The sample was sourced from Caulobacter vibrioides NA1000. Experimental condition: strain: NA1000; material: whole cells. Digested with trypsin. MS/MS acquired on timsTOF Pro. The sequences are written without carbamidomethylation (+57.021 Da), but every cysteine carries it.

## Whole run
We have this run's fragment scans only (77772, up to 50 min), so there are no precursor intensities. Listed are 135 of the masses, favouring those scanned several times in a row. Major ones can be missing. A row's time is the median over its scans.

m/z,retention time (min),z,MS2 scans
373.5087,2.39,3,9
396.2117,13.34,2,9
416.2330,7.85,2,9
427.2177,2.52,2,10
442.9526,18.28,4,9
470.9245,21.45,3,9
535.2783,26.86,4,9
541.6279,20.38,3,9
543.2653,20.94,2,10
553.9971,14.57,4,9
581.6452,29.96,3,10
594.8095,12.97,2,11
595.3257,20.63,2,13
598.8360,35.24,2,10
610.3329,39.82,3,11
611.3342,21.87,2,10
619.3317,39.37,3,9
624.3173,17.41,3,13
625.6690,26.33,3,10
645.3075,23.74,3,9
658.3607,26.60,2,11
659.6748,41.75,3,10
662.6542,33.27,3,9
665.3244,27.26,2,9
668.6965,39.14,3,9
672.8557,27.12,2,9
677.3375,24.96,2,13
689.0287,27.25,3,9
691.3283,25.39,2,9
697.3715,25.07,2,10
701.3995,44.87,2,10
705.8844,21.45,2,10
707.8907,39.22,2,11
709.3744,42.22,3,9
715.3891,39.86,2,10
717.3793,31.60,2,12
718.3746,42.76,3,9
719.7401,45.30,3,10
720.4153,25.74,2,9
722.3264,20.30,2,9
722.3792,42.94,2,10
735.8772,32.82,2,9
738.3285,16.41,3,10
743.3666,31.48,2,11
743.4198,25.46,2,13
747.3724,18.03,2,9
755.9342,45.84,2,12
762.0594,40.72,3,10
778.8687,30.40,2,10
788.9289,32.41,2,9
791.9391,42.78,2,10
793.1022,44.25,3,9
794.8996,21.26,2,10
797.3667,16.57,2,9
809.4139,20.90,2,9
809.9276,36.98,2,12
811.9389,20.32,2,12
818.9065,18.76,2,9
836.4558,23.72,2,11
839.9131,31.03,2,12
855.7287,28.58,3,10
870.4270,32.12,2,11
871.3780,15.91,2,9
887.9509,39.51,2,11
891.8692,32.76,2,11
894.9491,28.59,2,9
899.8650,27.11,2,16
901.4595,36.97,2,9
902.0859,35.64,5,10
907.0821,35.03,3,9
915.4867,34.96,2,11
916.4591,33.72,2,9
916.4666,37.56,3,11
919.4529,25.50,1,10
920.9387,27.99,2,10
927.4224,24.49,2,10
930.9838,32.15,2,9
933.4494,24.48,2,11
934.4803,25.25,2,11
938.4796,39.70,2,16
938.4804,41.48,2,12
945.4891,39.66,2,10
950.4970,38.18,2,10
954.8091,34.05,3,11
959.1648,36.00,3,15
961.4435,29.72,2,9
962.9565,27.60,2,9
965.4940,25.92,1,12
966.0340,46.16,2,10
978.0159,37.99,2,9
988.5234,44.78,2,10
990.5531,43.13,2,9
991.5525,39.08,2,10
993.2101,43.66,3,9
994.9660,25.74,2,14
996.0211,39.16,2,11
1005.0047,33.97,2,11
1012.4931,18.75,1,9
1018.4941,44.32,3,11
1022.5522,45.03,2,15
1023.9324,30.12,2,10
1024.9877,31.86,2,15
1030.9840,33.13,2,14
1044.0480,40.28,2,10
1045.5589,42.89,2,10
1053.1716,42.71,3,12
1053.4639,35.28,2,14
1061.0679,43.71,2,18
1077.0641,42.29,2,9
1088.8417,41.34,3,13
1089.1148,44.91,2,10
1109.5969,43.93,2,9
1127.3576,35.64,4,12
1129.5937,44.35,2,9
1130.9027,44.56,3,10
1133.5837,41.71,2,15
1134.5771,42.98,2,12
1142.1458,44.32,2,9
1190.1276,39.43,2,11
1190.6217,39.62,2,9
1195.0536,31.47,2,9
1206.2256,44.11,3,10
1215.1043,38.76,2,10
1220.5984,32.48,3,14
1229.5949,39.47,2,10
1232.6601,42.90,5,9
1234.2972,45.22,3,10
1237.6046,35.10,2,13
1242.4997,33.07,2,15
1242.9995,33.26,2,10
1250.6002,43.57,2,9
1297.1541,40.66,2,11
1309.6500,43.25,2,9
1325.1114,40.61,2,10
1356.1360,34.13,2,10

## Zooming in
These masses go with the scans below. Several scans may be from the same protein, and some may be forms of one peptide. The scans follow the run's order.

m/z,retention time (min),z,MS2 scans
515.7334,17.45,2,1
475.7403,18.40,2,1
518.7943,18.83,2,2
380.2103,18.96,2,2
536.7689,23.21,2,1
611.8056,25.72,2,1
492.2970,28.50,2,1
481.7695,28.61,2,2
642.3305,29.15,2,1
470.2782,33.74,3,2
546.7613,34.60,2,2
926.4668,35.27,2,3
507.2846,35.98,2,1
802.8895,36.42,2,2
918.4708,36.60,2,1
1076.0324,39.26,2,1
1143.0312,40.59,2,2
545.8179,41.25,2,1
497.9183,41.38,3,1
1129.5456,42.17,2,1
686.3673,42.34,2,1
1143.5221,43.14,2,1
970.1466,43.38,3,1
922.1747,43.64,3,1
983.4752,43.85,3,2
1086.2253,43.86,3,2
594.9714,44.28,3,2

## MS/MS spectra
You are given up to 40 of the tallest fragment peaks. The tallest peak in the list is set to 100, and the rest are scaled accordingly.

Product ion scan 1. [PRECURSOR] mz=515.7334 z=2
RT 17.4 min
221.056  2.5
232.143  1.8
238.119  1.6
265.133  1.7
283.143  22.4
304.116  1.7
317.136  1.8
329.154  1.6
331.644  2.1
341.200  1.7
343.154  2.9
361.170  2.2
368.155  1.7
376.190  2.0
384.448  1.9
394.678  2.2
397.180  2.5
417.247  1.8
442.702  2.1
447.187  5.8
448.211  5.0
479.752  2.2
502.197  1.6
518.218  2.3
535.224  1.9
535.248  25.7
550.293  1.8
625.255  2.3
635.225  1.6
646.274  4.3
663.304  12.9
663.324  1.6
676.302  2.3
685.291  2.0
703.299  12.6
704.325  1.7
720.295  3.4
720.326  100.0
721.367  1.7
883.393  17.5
Plausible peptides:
* FYGQSTDGR [0.99]
Annotated peaks: 232.143 [y2] | 283.143 [a2] | 304.116 [STD internal] | 329.154 [y3-H2O] | 368.155 [b3] | 448.211 [y4] | 518.218 [y5-NH3] | 535.248 [y5] | 646.274 [y6-NH3] | 663.304 [y6] | 703.299 [y7-NH3] | 720.326 [y7] | 883.393 [y8]

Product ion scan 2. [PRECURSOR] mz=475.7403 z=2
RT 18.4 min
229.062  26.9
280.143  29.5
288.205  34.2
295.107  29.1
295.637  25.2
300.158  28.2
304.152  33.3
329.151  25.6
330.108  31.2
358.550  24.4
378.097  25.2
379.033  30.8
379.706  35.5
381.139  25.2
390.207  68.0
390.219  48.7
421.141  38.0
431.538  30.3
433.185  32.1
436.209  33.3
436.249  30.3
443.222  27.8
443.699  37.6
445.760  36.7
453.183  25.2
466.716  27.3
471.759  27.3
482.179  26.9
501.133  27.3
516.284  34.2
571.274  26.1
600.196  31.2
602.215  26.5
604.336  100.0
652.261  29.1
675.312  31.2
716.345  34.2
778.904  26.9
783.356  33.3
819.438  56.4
Plausible peptides:
* MNTTITGGR [0.90]
Annotated peaks: 229.062 [b2-NH3] | 330.108 [b3-NH3] | 390.207 [y4] | 604.336 [y6] | 819.438 [y8]

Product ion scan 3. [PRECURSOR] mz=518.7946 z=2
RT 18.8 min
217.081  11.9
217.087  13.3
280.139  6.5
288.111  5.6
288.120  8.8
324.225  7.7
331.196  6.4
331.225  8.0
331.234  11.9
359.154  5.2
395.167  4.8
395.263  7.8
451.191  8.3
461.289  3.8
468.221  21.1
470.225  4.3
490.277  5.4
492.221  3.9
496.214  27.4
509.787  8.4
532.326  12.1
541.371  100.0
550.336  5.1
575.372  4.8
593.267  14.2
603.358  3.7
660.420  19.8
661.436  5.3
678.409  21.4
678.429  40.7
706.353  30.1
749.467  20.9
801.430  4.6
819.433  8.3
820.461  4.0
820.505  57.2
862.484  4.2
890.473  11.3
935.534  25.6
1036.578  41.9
Plausible peptides:
* TDAAHPILAK [0.99]
Annotated peaks: 217.081 [b2] | 280.139 [AAH internal] | 288.120 [b3] | 331.234 [y3] | 359.154 [b4] | 395.167 [DAAH internal] | 395.263 [PILA internal] | 461.289 [HPIL internal] | 468.221 [a5] | 496.214 [b5] | 509.787 [precursor-H2O^2] | 541.371 [y5] | 593.267 [b6] | 678.429 [y6] | 706.353 [b7] | 749.467 [y7] | 801.430 [b8-H2O] | 819.433 [b8] | 820.505 [y8] | 862.484 [a9] | 890.473 [b9] | 935.534 [y9] | 1036.578 [precursor]

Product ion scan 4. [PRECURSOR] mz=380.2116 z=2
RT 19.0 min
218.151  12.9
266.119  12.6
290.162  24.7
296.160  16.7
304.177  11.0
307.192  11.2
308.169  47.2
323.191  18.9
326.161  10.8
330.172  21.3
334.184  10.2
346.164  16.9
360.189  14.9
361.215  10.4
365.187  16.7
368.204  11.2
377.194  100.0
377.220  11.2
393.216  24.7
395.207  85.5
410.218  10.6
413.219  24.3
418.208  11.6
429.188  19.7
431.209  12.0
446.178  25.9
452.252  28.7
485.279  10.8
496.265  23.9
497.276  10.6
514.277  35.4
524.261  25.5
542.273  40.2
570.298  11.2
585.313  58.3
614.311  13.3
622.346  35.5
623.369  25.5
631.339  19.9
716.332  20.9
Plausible peptides:
* HGLSFAK [0.80]
Annotated peaks: 218.151 [y2] | 290.162 [b3-H2O] | 308.169 [b3] | 377.194 [b4-H2O] | 395.207 [b4] | 452.252 [y4] | 514.277 [a5] | 524.261 [b5-H2O] | 542.273 [b5] | 622.346 [y6]

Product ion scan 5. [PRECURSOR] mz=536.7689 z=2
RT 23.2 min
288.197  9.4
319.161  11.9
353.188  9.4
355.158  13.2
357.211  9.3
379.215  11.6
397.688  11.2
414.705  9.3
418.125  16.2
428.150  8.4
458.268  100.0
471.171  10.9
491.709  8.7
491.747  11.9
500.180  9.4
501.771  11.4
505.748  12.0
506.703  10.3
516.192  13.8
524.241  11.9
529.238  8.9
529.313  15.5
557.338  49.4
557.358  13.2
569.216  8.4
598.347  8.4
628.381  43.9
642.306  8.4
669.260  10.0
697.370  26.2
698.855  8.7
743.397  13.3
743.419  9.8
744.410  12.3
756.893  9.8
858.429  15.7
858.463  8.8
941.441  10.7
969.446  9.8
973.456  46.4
Plausible peptides:
* VDDDAVPSVR [0.99]
Annotated peaks: 458.268 [y4] | 516.192 [b5] | 557.338 [y5] | 628.381 [y6] | 743.397 [y7] | 858.429 [y8] | 973.456 [y9]

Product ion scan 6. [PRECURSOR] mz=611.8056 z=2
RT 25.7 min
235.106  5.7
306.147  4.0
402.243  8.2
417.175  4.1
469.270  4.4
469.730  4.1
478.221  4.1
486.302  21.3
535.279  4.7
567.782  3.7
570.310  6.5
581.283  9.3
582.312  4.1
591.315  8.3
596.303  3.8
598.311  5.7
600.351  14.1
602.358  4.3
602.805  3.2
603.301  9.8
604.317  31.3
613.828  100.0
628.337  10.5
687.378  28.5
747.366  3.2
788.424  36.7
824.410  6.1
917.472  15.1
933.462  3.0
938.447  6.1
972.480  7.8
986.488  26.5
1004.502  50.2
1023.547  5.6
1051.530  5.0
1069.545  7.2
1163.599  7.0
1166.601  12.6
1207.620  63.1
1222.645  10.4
Plausible peptides:
* AFSETSNPITR [0.99]
Annotated peaks: 306.147 [b3] | 417.175 [b4-H2O] | 469.270 [y4-NH3] | 486.302 [y4] | 567.782 [y10-NH3^2] | 600.351 [y5] | 602.805 [precursor-H2O^2] | 603.301 [precursor-NH3^2] | 687.378 [y6] | 788.424 [y7] | 917.472 [y8] | 986.488 [y9-H2O] | 1004.502 [y9]

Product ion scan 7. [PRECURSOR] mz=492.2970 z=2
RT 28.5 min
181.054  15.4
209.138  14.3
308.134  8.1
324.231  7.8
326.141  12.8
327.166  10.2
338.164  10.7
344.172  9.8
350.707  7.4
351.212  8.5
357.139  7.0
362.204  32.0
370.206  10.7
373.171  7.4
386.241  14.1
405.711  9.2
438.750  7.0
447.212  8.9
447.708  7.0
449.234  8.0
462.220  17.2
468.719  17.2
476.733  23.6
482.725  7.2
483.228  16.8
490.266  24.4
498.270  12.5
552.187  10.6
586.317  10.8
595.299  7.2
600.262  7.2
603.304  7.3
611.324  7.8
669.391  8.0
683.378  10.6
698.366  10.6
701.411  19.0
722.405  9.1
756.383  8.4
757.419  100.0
Plausible peptides:
* LIGPLQTNK [0.99]
Annotated peaks: 350.707 [y6^2] | 362.204 [y3] | 370.206 [y7-H2O^2] | 490.266 [y4] | 586.317 [y5-NH3] | 683.378 [y6-NH3] | 757.419 [y7]

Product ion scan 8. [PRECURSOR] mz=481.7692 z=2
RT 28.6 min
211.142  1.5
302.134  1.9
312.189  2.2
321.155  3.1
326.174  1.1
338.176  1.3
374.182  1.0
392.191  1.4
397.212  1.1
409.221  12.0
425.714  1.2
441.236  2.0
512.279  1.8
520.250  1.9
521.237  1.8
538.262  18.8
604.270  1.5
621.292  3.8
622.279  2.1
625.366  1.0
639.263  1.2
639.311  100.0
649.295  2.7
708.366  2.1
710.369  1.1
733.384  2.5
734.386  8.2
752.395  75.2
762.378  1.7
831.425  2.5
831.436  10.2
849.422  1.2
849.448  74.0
Plausible peptides:
* LPLTEAYR [0.99]
Annotated peaks: 211.142 [b2] | 302.134 [TEA internal] | 312.189 [PLT internal] | 321.155 [y2-NH3] | 392.191 [y3-NH3] | 409.221 [y3] | 441.236 [PLTE internal] | 520.250 [y4-H2O] | 521.237 [y4-NH3] | 538.262 [y4] | 622.279 [y5-NH3] | 639.311 [y5] | 734.386 [y6-H2O] | 752.395 [y6] | 831.436 [y7-H2O] | 849.448 [y7]

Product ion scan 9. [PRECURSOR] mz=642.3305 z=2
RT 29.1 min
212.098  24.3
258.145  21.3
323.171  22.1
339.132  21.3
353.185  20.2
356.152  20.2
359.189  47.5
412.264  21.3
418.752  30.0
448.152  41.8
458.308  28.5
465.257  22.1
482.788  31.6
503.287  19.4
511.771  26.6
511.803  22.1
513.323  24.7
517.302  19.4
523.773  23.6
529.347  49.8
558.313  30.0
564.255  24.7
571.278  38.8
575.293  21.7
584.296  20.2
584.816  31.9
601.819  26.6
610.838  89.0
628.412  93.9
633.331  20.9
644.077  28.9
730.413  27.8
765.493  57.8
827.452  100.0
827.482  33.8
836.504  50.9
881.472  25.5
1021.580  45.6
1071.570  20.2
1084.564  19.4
Plausible peptides:
* DM(+15.99)GGAAHVLALGR [0.99]
Annotated peaks: 418.752 [y8^2] | 448.152 [b5] | 482.788 [y10^2] | 529.347 [y5] | 584.816 [y12^2] | 628.412 [y6] | 633.331 [precursor-H2O^2] | 836.504 [y8] | 1021.580 [y11]

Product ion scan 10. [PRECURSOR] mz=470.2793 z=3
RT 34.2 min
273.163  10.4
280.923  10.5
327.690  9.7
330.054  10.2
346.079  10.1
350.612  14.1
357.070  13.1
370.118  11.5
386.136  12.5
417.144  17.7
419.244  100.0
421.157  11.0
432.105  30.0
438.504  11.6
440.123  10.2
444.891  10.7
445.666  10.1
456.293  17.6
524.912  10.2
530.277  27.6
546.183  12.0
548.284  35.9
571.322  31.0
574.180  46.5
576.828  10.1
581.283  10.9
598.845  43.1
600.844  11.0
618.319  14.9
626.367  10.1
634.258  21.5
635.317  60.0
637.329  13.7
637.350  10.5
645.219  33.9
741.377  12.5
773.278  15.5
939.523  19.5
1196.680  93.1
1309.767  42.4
Plausible peptides:
* VITRPSLADLAPR [0.90]
Annotated peaks: 456.293 [y4] | 571.322 [y5] | 598.845 [y11^2] | 939.523 [y9] | 1196.680 [y11] | 1309.767 [y12]

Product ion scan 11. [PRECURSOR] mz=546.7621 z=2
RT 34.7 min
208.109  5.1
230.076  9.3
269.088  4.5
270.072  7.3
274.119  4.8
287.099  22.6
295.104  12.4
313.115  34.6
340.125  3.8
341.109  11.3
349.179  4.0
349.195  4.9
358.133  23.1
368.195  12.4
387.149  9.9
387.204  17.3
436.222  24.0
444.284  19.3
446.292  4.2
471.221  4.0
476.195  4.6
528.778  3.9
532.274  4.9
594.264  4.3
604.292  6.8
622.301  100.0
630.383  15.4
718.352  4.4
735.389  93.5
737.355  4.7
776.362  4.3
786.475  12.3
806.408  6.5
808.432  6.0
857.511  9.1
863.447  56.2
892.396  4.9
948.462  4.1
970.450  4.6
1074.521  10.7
Plausible peptides:
* DNGAIWSMAK [0.99]
Annotated peaks: 230.076 [b2] | 269.088 [b3-H2O] | 270.072 [b3-NH3] | 274.119 [WS internal] | 287.099 [b3] | 340.125 [b4-H2O] | 341.109 [b4-NH3] | 349.195 [y3] | 358.133 [b4] | 368.195 [y6^2] | 387.204 [IWS internal] | 436.222 [y4] | 471.221 [b5] | 476.195 [WSMA internal] | 604.292 [y5-H2O] | 622.301 [y5] | 718.352 [y6-NH3] | 735.389 [y6] | 806.408 [y7] | 863.447 [y8]
Likely also present: SFAGVSVPISK/2 at m/z 546.31, with 444.284 [y4] | 630.383 [y6] | 786.475 [y8] | 857.511 [y9]

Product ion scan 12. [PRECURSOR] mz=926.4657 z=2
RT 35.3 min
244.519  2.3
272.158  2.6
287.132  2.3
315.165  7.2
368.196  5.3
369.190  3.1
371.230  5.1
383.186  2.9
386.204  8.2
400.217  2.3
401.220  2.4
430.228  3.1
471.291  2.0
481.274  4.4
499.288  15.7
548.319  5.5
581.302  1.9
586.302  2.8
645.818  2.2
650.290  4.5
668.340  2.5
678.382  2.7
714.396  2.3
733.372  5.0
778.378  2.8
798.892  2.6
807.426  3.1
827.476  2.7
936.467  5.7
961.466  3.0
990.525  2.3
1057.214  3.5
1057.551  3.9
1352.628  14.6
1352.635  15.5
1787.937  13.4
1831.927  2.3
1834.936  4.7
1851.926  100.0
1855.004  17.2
Plausible peptides:
* VQSAIPM(+15.99)ATVCEPYIR with an M+1 precursor [0.80]
Annotated peaks: 315.165 [b3] | 368.196 [b4-H2O] | 386.204 [b4] | 400.217 [QSAI internal] | 471.291 [a5] | 481.274 [b5-H2O] | 499.288 [b5] | 548.319 [y4] | 733.372 [y12^2] | 936.467 [y7] | 1352.635 [y11]

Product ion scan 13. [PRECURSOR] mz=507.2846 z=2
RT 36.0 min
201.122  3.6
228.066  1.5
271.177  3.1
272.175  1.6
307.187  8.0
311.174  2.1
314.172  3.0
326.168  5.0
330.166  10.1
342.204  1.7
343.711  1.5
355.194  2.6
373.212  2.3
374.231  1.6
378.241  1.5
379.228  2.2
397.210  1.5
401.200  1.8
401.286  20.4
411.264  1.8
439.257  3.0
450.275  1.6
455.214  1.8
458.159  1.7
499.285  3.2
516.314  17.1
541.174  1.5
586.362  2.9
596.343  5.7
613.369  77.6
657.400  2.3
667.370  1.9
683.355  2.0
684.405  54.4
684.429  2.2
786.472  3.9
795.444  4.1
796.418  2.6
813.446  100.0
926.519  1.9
Plausible peptides:
* SLEAPDLLR [0.99]
Annotated peaks: 201.122 [b2] | 271.177 [y2-NH3] | 307.187 [y5^2] | 314.172 [LEA internal] | 326.168 [PDL internal] | 330.166 [b3] | 342.204 [DLL internal] | 397.210 [APDL internal] | 401.200 [b4] | 401.286 [y3] | 439.257 [PDLL internal] | 499.285 [y4-NH3] | 516.314 [y4] | 596.343 [y5-NH3] | 613.369 [y5] | 667.370 [y6-NH3] | 684.405 [y6] | 795.444 [y7-H2O] | 796.418 [y7-NH3] | 813.446 [y7] | 926.519 [y8]

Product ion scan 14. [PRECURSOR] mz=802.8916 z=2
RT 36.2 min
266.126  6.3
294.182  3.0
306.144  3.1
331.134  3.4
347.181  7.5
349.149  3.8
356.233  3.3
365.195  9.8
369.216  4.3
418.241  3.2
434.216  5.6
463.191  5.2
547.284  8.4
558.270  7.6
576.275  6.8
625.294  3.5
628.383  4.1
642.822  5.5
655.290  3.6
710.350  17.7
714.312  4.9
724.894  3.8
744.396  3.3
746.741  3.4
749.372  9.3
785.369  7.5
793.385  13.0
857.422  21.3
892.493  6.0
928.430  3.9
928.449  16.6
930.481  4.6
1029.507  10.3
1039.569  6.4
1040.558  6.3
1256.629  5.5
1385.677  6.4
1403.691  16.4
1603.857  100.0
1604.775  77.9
Plausible peptides:
* NSFNLTAFYEKDR [0.99]
Annotated peaks: 331.134 [b3-H2O] | 349.149 [b3] | 418.241 [y3] | 463.191 [b4] | 547.284 [y4] | 558.270 [b5-H2O] | 576.275 [b5] | 710.350 [y5] | 857.422 [y6] | 928.449 [y7] | 1029.507 [y8] | 1256.629 [y10] | 1385.677 [y11-H2O] | 1403.691 [y11] | 1604.775 [precursor]

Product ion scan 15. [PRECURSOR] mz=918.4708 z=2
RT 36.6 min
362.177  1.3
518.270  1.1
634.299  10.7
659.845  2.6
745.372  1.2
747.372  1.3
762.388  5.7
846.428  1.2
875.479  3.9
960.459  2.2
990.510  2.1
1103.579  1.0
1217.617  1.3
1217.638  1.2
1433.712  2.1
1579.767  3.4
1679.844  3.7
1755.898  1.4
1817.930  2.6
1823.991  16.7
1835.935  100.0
Plausible peptides:
* GVVFDTGGLDIKPSSGMR [0.75]
* GVVFDTGGLDIKPSAGM(+15.99)R [0.20]
Annotated peaks, assuming the first: 518.270 [b5] | 634.299 [y6] | 659.845 [y13^2] | 745.372 [y7-NH3] | 762.388 [y7] | 846.428 [b9] | 875.479 [y8] | 990.510 [y9] | 1103.579 [y10] | 1217.638 [y12] | 1433.712 [y14] | 1679.844 [y16] | 1835.935 [precursor]

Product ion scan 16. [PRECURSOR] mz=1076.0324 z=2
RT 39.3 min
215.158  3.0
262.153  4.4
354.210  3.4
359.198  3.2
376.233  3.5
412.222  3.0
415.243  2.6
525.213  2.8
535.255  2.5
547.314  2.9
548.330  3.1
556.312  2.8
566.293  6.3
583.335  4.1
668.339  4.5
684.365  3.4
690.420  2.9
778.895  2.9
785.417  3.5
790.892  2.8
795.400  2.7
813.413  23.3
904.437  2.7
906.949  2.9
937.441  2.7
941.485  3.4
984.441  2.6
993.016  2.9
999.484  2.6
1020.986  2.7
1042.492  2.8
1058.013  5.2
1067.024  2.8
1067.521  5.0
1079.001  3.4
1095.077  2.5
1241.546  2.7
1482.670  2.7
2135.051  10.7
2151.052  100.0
Plausible peptides:
* GVNAQLTEGFTDEEISVVSR [0.60]
Annotated peaks: 262.153 [y2] | 547.314 [y5] | 566.293 [b6-NH3] | 684.365 [b7] | 785.417 [a8] | 795.400 [b8-H2O] | 813.413 [b8] | 999.484 [b10-H2O] | 1067.024 [precursor-H2O^2] | 1067.521 [precursor-NH3^2] | 2151.052 [precursor]

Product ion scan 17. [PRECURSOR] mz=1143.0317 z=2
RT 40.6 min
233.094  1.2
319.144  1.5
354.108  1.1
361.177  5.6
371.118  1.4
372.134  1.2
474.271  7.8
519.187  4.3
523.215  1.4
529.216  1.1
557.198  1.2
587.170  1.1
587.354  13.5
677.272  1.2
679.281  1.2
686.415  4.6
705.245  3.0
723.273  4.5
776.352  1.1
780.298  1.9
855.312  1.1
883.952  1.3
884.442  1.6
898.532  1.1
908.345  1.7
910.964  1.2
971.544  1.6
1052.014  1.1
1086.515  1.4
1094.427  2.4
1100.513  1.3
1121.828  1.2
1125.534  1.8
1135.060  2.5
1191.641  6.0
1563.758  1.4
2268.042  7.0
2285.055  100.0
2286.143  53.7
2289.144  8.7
Plausible peptides:
* NGSMEGFGQGEYGGDIVLIGER [0.90]
Annotated peaks: 361.177 [y3] | 372.134 [b4-H2O] | 474.271 [y4] | 519.187 [b5] | 587.354 [y5] | 686.415 [y6] | 723.273 [b7] | 780.298 [b8] | 883.952 [y17^2] | 908.345 [b9] | 971.544 [y9] | 1094.427 [b11] | 1191.641 [y11] | 2285.055 [precursor]

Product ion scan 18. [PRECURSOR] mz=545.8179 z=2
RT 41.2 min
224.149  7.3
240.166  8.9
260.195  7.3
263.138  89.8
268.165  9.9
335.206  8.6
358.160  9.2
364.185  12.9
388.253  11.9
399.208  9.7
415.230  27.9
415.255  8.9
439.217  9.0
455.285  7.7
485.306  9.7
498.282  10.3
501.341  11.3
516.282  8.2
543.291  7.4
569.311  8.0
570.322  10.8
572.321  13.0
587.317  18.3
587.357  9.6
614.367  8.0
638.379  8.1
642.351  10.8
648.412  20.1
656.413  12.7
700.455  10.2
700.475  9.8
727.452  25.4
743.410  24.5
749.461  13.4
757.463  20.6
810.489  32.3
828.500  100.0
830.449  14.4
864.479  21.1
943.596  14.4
Plausible peptides:
* SYLAIPVATR [0.45]
Annotated peaks: 364.185 [b3] | 656.413 [y6] | 727.452 [y7]
Likely also present: GGLDTFLLGAK/2 at m/z 546.31, with 388.253 [y4] | 501.341 [y5] | 648.412 [y6] | 864.479 [y8]

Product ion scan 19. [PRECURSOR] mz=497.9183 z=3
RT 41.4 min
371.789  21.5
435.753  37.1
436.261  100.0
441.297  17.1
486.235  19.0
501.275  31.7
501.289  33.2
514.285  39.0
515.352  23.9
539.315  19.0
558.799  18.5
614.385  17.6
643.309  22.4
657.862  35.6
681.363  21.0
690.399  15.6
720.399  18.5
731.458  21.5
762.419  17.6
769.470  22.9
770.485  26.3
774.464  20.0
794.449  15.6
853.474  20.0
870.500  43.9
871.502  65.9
Plausible peptides: not identified

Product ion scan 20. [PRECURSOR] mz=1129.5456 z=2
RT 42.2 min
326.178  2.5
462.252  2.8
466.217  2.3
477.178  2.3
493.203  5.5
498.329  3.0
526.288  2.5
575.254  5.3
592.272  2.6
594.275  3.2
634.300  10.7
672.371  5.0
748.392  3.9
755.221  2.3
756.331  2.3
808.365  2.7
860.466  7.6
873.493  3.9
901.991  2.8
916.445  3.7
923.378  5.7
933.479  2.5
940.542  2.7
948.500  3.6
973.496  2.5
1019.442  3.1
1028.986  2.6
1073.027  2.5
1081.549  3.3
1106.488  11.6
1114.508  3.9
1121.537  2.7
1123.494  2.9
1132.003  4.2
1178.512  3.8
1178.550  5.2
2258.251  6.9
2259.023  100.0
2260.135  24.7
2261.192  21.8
Plausible peptides:
* NSYQVSEDIAAGYILGDVESK [0.90]
Annotated peaks: 462.252 [y4] | 493.203 [b4] | 575.254 [b5-NH3] | 592.272 [b5] | 634.300 [y6] | 860.466 [y8] | 923.378 [b8] | 1019.442 [b9-NH3] | 1178.550 [b11]

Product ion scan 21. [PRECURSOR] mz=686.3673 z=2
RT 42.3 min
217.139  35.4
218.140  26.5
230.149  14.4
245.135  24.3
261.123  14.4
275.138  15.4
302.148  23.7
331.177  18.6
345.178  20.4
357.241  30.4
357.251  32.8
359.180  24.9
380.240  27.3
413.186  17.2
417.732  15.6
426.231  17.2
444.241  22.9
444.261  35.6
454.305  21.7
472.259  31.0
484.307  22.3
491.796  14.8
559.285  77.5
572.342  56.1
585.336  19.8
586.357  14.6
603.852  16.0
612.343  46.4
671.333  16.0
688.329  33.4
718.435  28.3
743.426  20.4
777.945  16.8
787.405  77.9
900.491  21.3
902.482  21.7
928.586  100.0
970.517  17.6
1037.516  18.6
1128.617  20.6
Plausible peptides:
* MLGGLIVEPEWK [0.99]
Annotated peaks: 217.139 [a2] | 245.135 [b2] | 302.148 [b3] | 359.180 [b4] | 444.261 [a5] | 472.259 [b5] | 559.285 [y4] | 585.336 [b6] | 612.343 [y11-NH3^2] | 688.329 [y5] | 787.405 [y6] | 900.491 [y7]

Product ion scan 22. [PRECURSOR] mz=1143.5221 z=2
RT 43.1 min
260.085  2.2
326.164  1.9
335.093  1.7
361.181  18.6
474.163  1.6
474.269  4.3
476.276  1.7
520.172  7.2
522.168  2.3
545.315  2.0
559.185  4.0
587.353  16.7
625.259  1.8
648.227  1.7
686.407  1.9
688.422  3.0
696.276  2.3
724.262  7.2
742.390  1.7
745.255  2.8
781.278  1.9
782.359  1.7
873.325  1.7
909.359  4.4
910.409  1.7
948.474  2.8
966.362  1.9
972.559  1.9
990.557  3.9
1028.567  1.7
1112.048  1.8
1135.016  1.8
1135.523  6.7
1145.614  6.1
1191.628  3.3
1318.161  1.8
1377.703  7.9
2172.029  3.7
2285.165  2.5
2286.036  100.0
Relative to scan 17, this peptide measures about 0.98 Da heavier. Recurring here: scan 17's y3, y4, y5, y6 and y11. Shifted by that mass: that scan's b5 to 520.172, b7 to 724.262, b8 to 781.278.
Plausible peptides:
* N(+0.98)GSMEGFGQGEYGGDIVLIGER [0.95]
Annotated peaks: 260.085 [b3] | 361.181 [y3] | 474.269 [y4] | 520.172 [b5] | 559.185 [b6-H2O] | 587.353 [y5] | 686.407 [y6] | 724.262 [b7] | 781.278 [b8] | 948.474 [y18^2] | 966.362 [b10] | 1028.567 [y10] | 1135.016 [precursor-NH3^2] | 1191.628 [y11] | 1377.703 [y13] | 2286.036 [precursor]

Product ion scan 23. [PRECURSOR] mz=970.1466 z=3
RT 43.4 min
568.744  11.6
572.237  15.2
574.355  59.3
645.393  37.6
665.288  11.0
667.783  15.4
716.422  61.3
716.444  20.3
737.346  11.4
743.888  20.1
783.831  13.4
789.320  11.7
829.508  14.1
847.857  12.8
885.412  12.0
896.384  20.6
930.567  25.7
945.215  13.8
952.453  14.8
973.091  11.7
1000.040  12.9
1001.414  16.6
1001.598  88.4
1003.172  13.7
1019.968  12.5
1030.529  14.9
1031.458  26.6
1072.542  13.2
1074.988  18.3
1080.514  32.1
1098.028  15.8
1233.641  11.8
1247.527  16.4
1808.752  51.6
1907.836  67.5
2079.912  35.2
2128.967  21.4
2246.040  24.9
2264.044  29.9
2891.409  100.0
Plausible peptides:
* LDDHYDELTYSVDQNVATLAAGSAVIK [0.90]
Annotated peaks: 574.355 [y6] | 645.393 [y7] | 667.783 [b11-H2O^2] | 716.422 [y8] | 783.831 [b13^2] | 829.508 [y9] | 847.857 [b14^2] | 896.384 [b15-NH3^2] | 930.567 [y10] | 1001.414 [b8] | 1001.598 [y11] | 1031.458 [b18-H2O^2] | 1247.527 [b10-H2O] | 1808.752 [b15] | 1907.836 [b16] | 2079.912 [b18] | 2246.040 [b20-H2O] | 2264.044 [b20]

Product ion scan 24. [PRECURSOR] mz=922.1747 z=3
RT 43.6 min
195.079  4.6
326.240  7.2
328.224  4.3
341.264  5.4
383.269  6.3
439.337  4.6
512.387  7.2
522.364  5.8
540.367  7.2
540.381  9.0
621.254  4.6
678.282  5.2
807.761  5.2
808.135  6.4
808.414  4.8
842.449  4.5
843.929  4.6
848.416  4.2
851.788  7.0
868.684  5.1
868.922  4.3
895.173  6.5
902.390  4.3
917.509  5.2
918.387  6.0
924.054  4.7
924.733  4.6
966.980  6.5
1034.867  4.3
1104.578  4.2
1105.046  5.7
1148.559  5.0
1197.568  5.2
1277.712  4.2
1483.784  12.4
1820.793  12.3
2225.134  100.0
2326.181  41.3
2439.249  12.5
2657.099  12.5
Plausible peptides:
* LVILTPVVENAIAGDAM(+15.99)RPGDVLQTR [0.60]
Annotated peaks: 326.240 [b3] | 328.224 [ILT internal] | 522.364 [b5-H2O] | 540.381 [b5] | 808.414 [y15^2] | 843.929 [y16^2] | 1104.578 [y21-NH3^2] | 2225.134 [y21] | 2326.181 [y22] | 2439.249 [y23]

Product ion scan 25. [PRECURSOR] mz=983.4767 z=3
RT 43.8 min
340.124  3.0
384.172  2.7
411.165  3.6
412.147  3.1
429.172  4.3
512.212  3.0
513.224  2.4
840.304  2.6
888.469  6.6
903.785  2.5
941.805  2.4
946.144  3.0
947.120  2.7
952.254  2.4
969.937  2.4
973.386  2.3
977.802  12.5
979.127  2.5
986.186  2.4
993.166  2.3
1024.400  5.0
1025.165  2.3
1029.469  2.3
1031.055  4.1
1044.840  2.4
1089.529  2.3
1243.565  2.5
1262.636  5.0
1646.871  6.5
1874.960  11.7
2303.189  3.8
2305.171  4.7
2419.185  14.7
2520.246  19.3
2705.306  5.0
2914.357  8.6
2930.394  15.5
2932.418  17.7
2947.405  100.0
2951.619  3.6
Plausible peptides:
* ENNATDDETALQFDAERPLSWGLLSR [0.60]
Annotated peaks: 340.124 [b3-H2O] | 411.165 [b4-H2O] | 412.147 [b4-NH3] | 429.172 [b4] | 512.212 [b5-H2O] | 977.802 [precursor-NH3^3] | 1646.871 [y14] | 2419.185 [y21] | 2520.246 [y22] | 2705.306 [y24]

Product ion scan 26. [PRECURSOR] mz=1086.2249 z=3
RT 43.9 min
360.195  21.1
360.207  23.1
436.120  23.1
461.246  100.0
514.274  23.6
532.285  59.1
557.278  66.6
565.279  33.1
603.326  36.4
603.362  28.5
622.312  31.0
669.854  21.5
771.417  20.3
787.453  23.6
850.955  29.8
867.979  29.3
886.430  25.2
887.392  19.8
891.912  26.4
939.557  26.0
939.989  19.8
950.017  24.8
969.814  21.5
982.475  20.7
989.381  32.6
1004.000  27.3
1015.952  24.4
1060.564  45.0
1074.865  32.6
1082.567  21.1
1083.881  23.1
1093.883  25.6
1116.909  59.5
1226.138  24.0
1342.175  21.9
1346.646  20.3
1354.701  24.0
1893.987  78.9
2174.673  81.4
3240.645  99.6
Plausible peptides:
* M(+15.99)LNSINTNPGALLALQNLNSTNTELAATQGR [0.60]
Annotated peaks: 360.195 [y3] | 461.246 [y4] | 514.274 [y5-H2O] | 532.285 [y5] | 557.278 [b5-H2O] | 603.326 [y6] | 887.392 [b8-NH3]

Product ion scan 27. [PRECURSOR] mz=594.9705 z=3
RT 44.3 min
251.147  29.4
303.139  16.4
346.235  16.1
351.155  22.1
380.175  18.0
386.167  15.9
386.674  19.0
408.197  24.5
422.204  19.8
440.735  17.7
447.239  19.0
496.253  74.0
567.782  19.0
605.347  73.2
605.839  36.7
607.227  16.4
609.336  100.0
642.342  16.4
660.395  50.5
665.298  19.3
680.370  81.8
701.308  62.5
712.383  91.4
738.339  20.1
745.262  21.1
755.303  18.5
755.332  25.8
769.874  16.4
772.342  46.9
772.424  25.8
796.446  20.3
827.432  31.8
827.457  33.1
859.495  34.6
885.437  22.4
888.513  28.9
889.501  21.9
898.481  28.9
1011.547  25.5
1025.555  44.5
Plausible peptides:
* SLDGEQAALAFALGTYR [0.90]
Annotated peaks: 386.167 [GEQA internal] | 422.204 [y3-NH3] | 440.735 [y8-H2O^2] | 496.253 [y4] | 609.336 [y5] | 680.370 [y6] | 701.308 [b7] | 755.332 [b8-NH3] | 772.342 [b8] | 827.432 [y7] | 885.437 [b9] | 898.481 [y8] | 1011.547 [y9]

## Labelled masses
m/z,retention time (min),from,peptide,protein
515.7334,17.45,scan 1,FYGQSTDGR,LptC-related lipopolysaccharide assembly protein (A0A0H3CE40)
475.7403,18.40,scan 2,MNTTITGGR,Major facilitator superfamily transporter (A0A0H3C939)
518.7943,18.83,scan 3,TDAAHPILAK,Leucyl aminopeptidase (A0A0H3CDR6)
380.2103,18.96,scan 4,HGLSFAK (uncertain),"MarR-family transcriptional regulator (A0A0H3C6Y2), if the peptide is right"
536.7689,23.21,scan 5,VDDDAVPSVR,TonB-dependent receptor (A0A0H3C7B9)
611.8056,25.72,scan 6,AFSETSNPITR,TonB-dependent receptor (A0A0H3C7B9)
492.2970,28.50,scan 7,LIGPLQTNK,Pyridoxal phosphate homeostasis protein (A0A0H3CCP0)
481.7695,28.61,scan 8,LPLTEAYR,Leucyl aminopeptidase (A0A0H3CDR6)
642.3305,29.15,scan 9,DM(+15.99)GGAAHVLALGR,Leucyl aminopeptidase (A0A0H3CDR6)
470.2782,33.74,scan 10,VITRPSLADLAPR,TonB-dependent receptor (A0A0H3C7B9)
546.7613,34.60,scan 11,DNGAIWSMAK,fljL
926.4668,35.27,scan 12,VQSAIPM(+15.99)ATVCEPYIR with an M+1 precursor (uncertain),"pyrH, if the peptide is right"
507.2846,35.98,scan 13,SLEAPDLLR,ftrB
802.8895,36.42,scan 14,NSFNLTAFYEKDR,TonB-dependent receptor (A0A0H3C7B9)
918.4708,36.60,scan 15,GVVFDTGGLDIKPSSGMR (uncertain),"Leucyl aminopeptidase (A0A0H3CDR6), if the peptide is right"
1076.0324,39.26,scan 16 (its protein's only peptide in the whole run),GVNAQLTEGFTDEEISVVSR (uncertain),"MarR/EmrR-family transcriptional regulator (A0A0H3C4H6), if the peptide is right (rests on one peptide)"
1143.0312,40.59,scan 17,NGSMEGFGQGEYGGDIVLIGER,Lipoprotein releasing system transmembrane protein lolE (A0A0H3C9A2)
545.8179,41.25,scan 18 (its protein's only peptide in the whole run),SYLAIPVATR (only a guess),"histidine kinase (A0A290MUF7), if the peptide is right (rests on one peptide)"
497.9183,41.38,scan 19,unknown,-
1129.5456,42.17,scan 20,NSYQVSEDIAAGYILGDVESK,TonB-dependent receptor (A0A0H3C7B9)
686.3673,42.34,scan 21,MLGGLIVEPEWK,MarR-family transcriptional regulator (A0A0H3C6Y2)
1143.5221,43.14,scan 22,N(+0.98)GSMEGFGQGEYGGDIVLIGER,Lipoprotein releasing system transmembrane protein lolE (A0A0H3C9A2)
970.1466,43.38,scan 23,LDDHYDELTYSVDQNVATLAAGSAVIK,TonB-dependent receptor (A0A0H3C7B9)
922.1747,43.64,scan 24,LVILTPVVENAIAGDAM(+15.99)RPGDVLQTR (uncertain),"Leucyl aminopeptidase (A0A0H3CDR6), if the peptide is right"
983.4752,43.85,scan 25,ENNATDDETALQFDAERPLSWGLLSR (uncertain),"TonB-dependent receptor (A0A0H3C7B9), if the peptide is right"
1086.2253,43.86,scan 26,M(+15.99)LNSINTNPGALLALQNLNSTNTELAATQGR (uncertain),"fljL, if the peptide is right"
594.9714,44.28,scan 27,SLDGEQAALAFALGTYR,Leucyl aminopeptidase (A0A0H3CDR6)

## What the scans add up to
- Scans 3, 8, 9 and 27: 4 peptides of Leucyl aminopeptidase (CCNA_03032, A0A0H3CDR6). These scans cover residues 2-11, 101-117, 255-267 and 382-389 of its 466 residues. Scans 15 and 24 may belong here too.
- Scans 5, 6, 10, 14, 20 and 23: 6 peptides of TonB-dependent receptor (CCNA_01189, A0A0H3C7B9). These scans cover residues 399-425, 476-486, 503-512, 639-659, 725-737 and 868-880 of its 966 residues. Scan 25 may belong here too.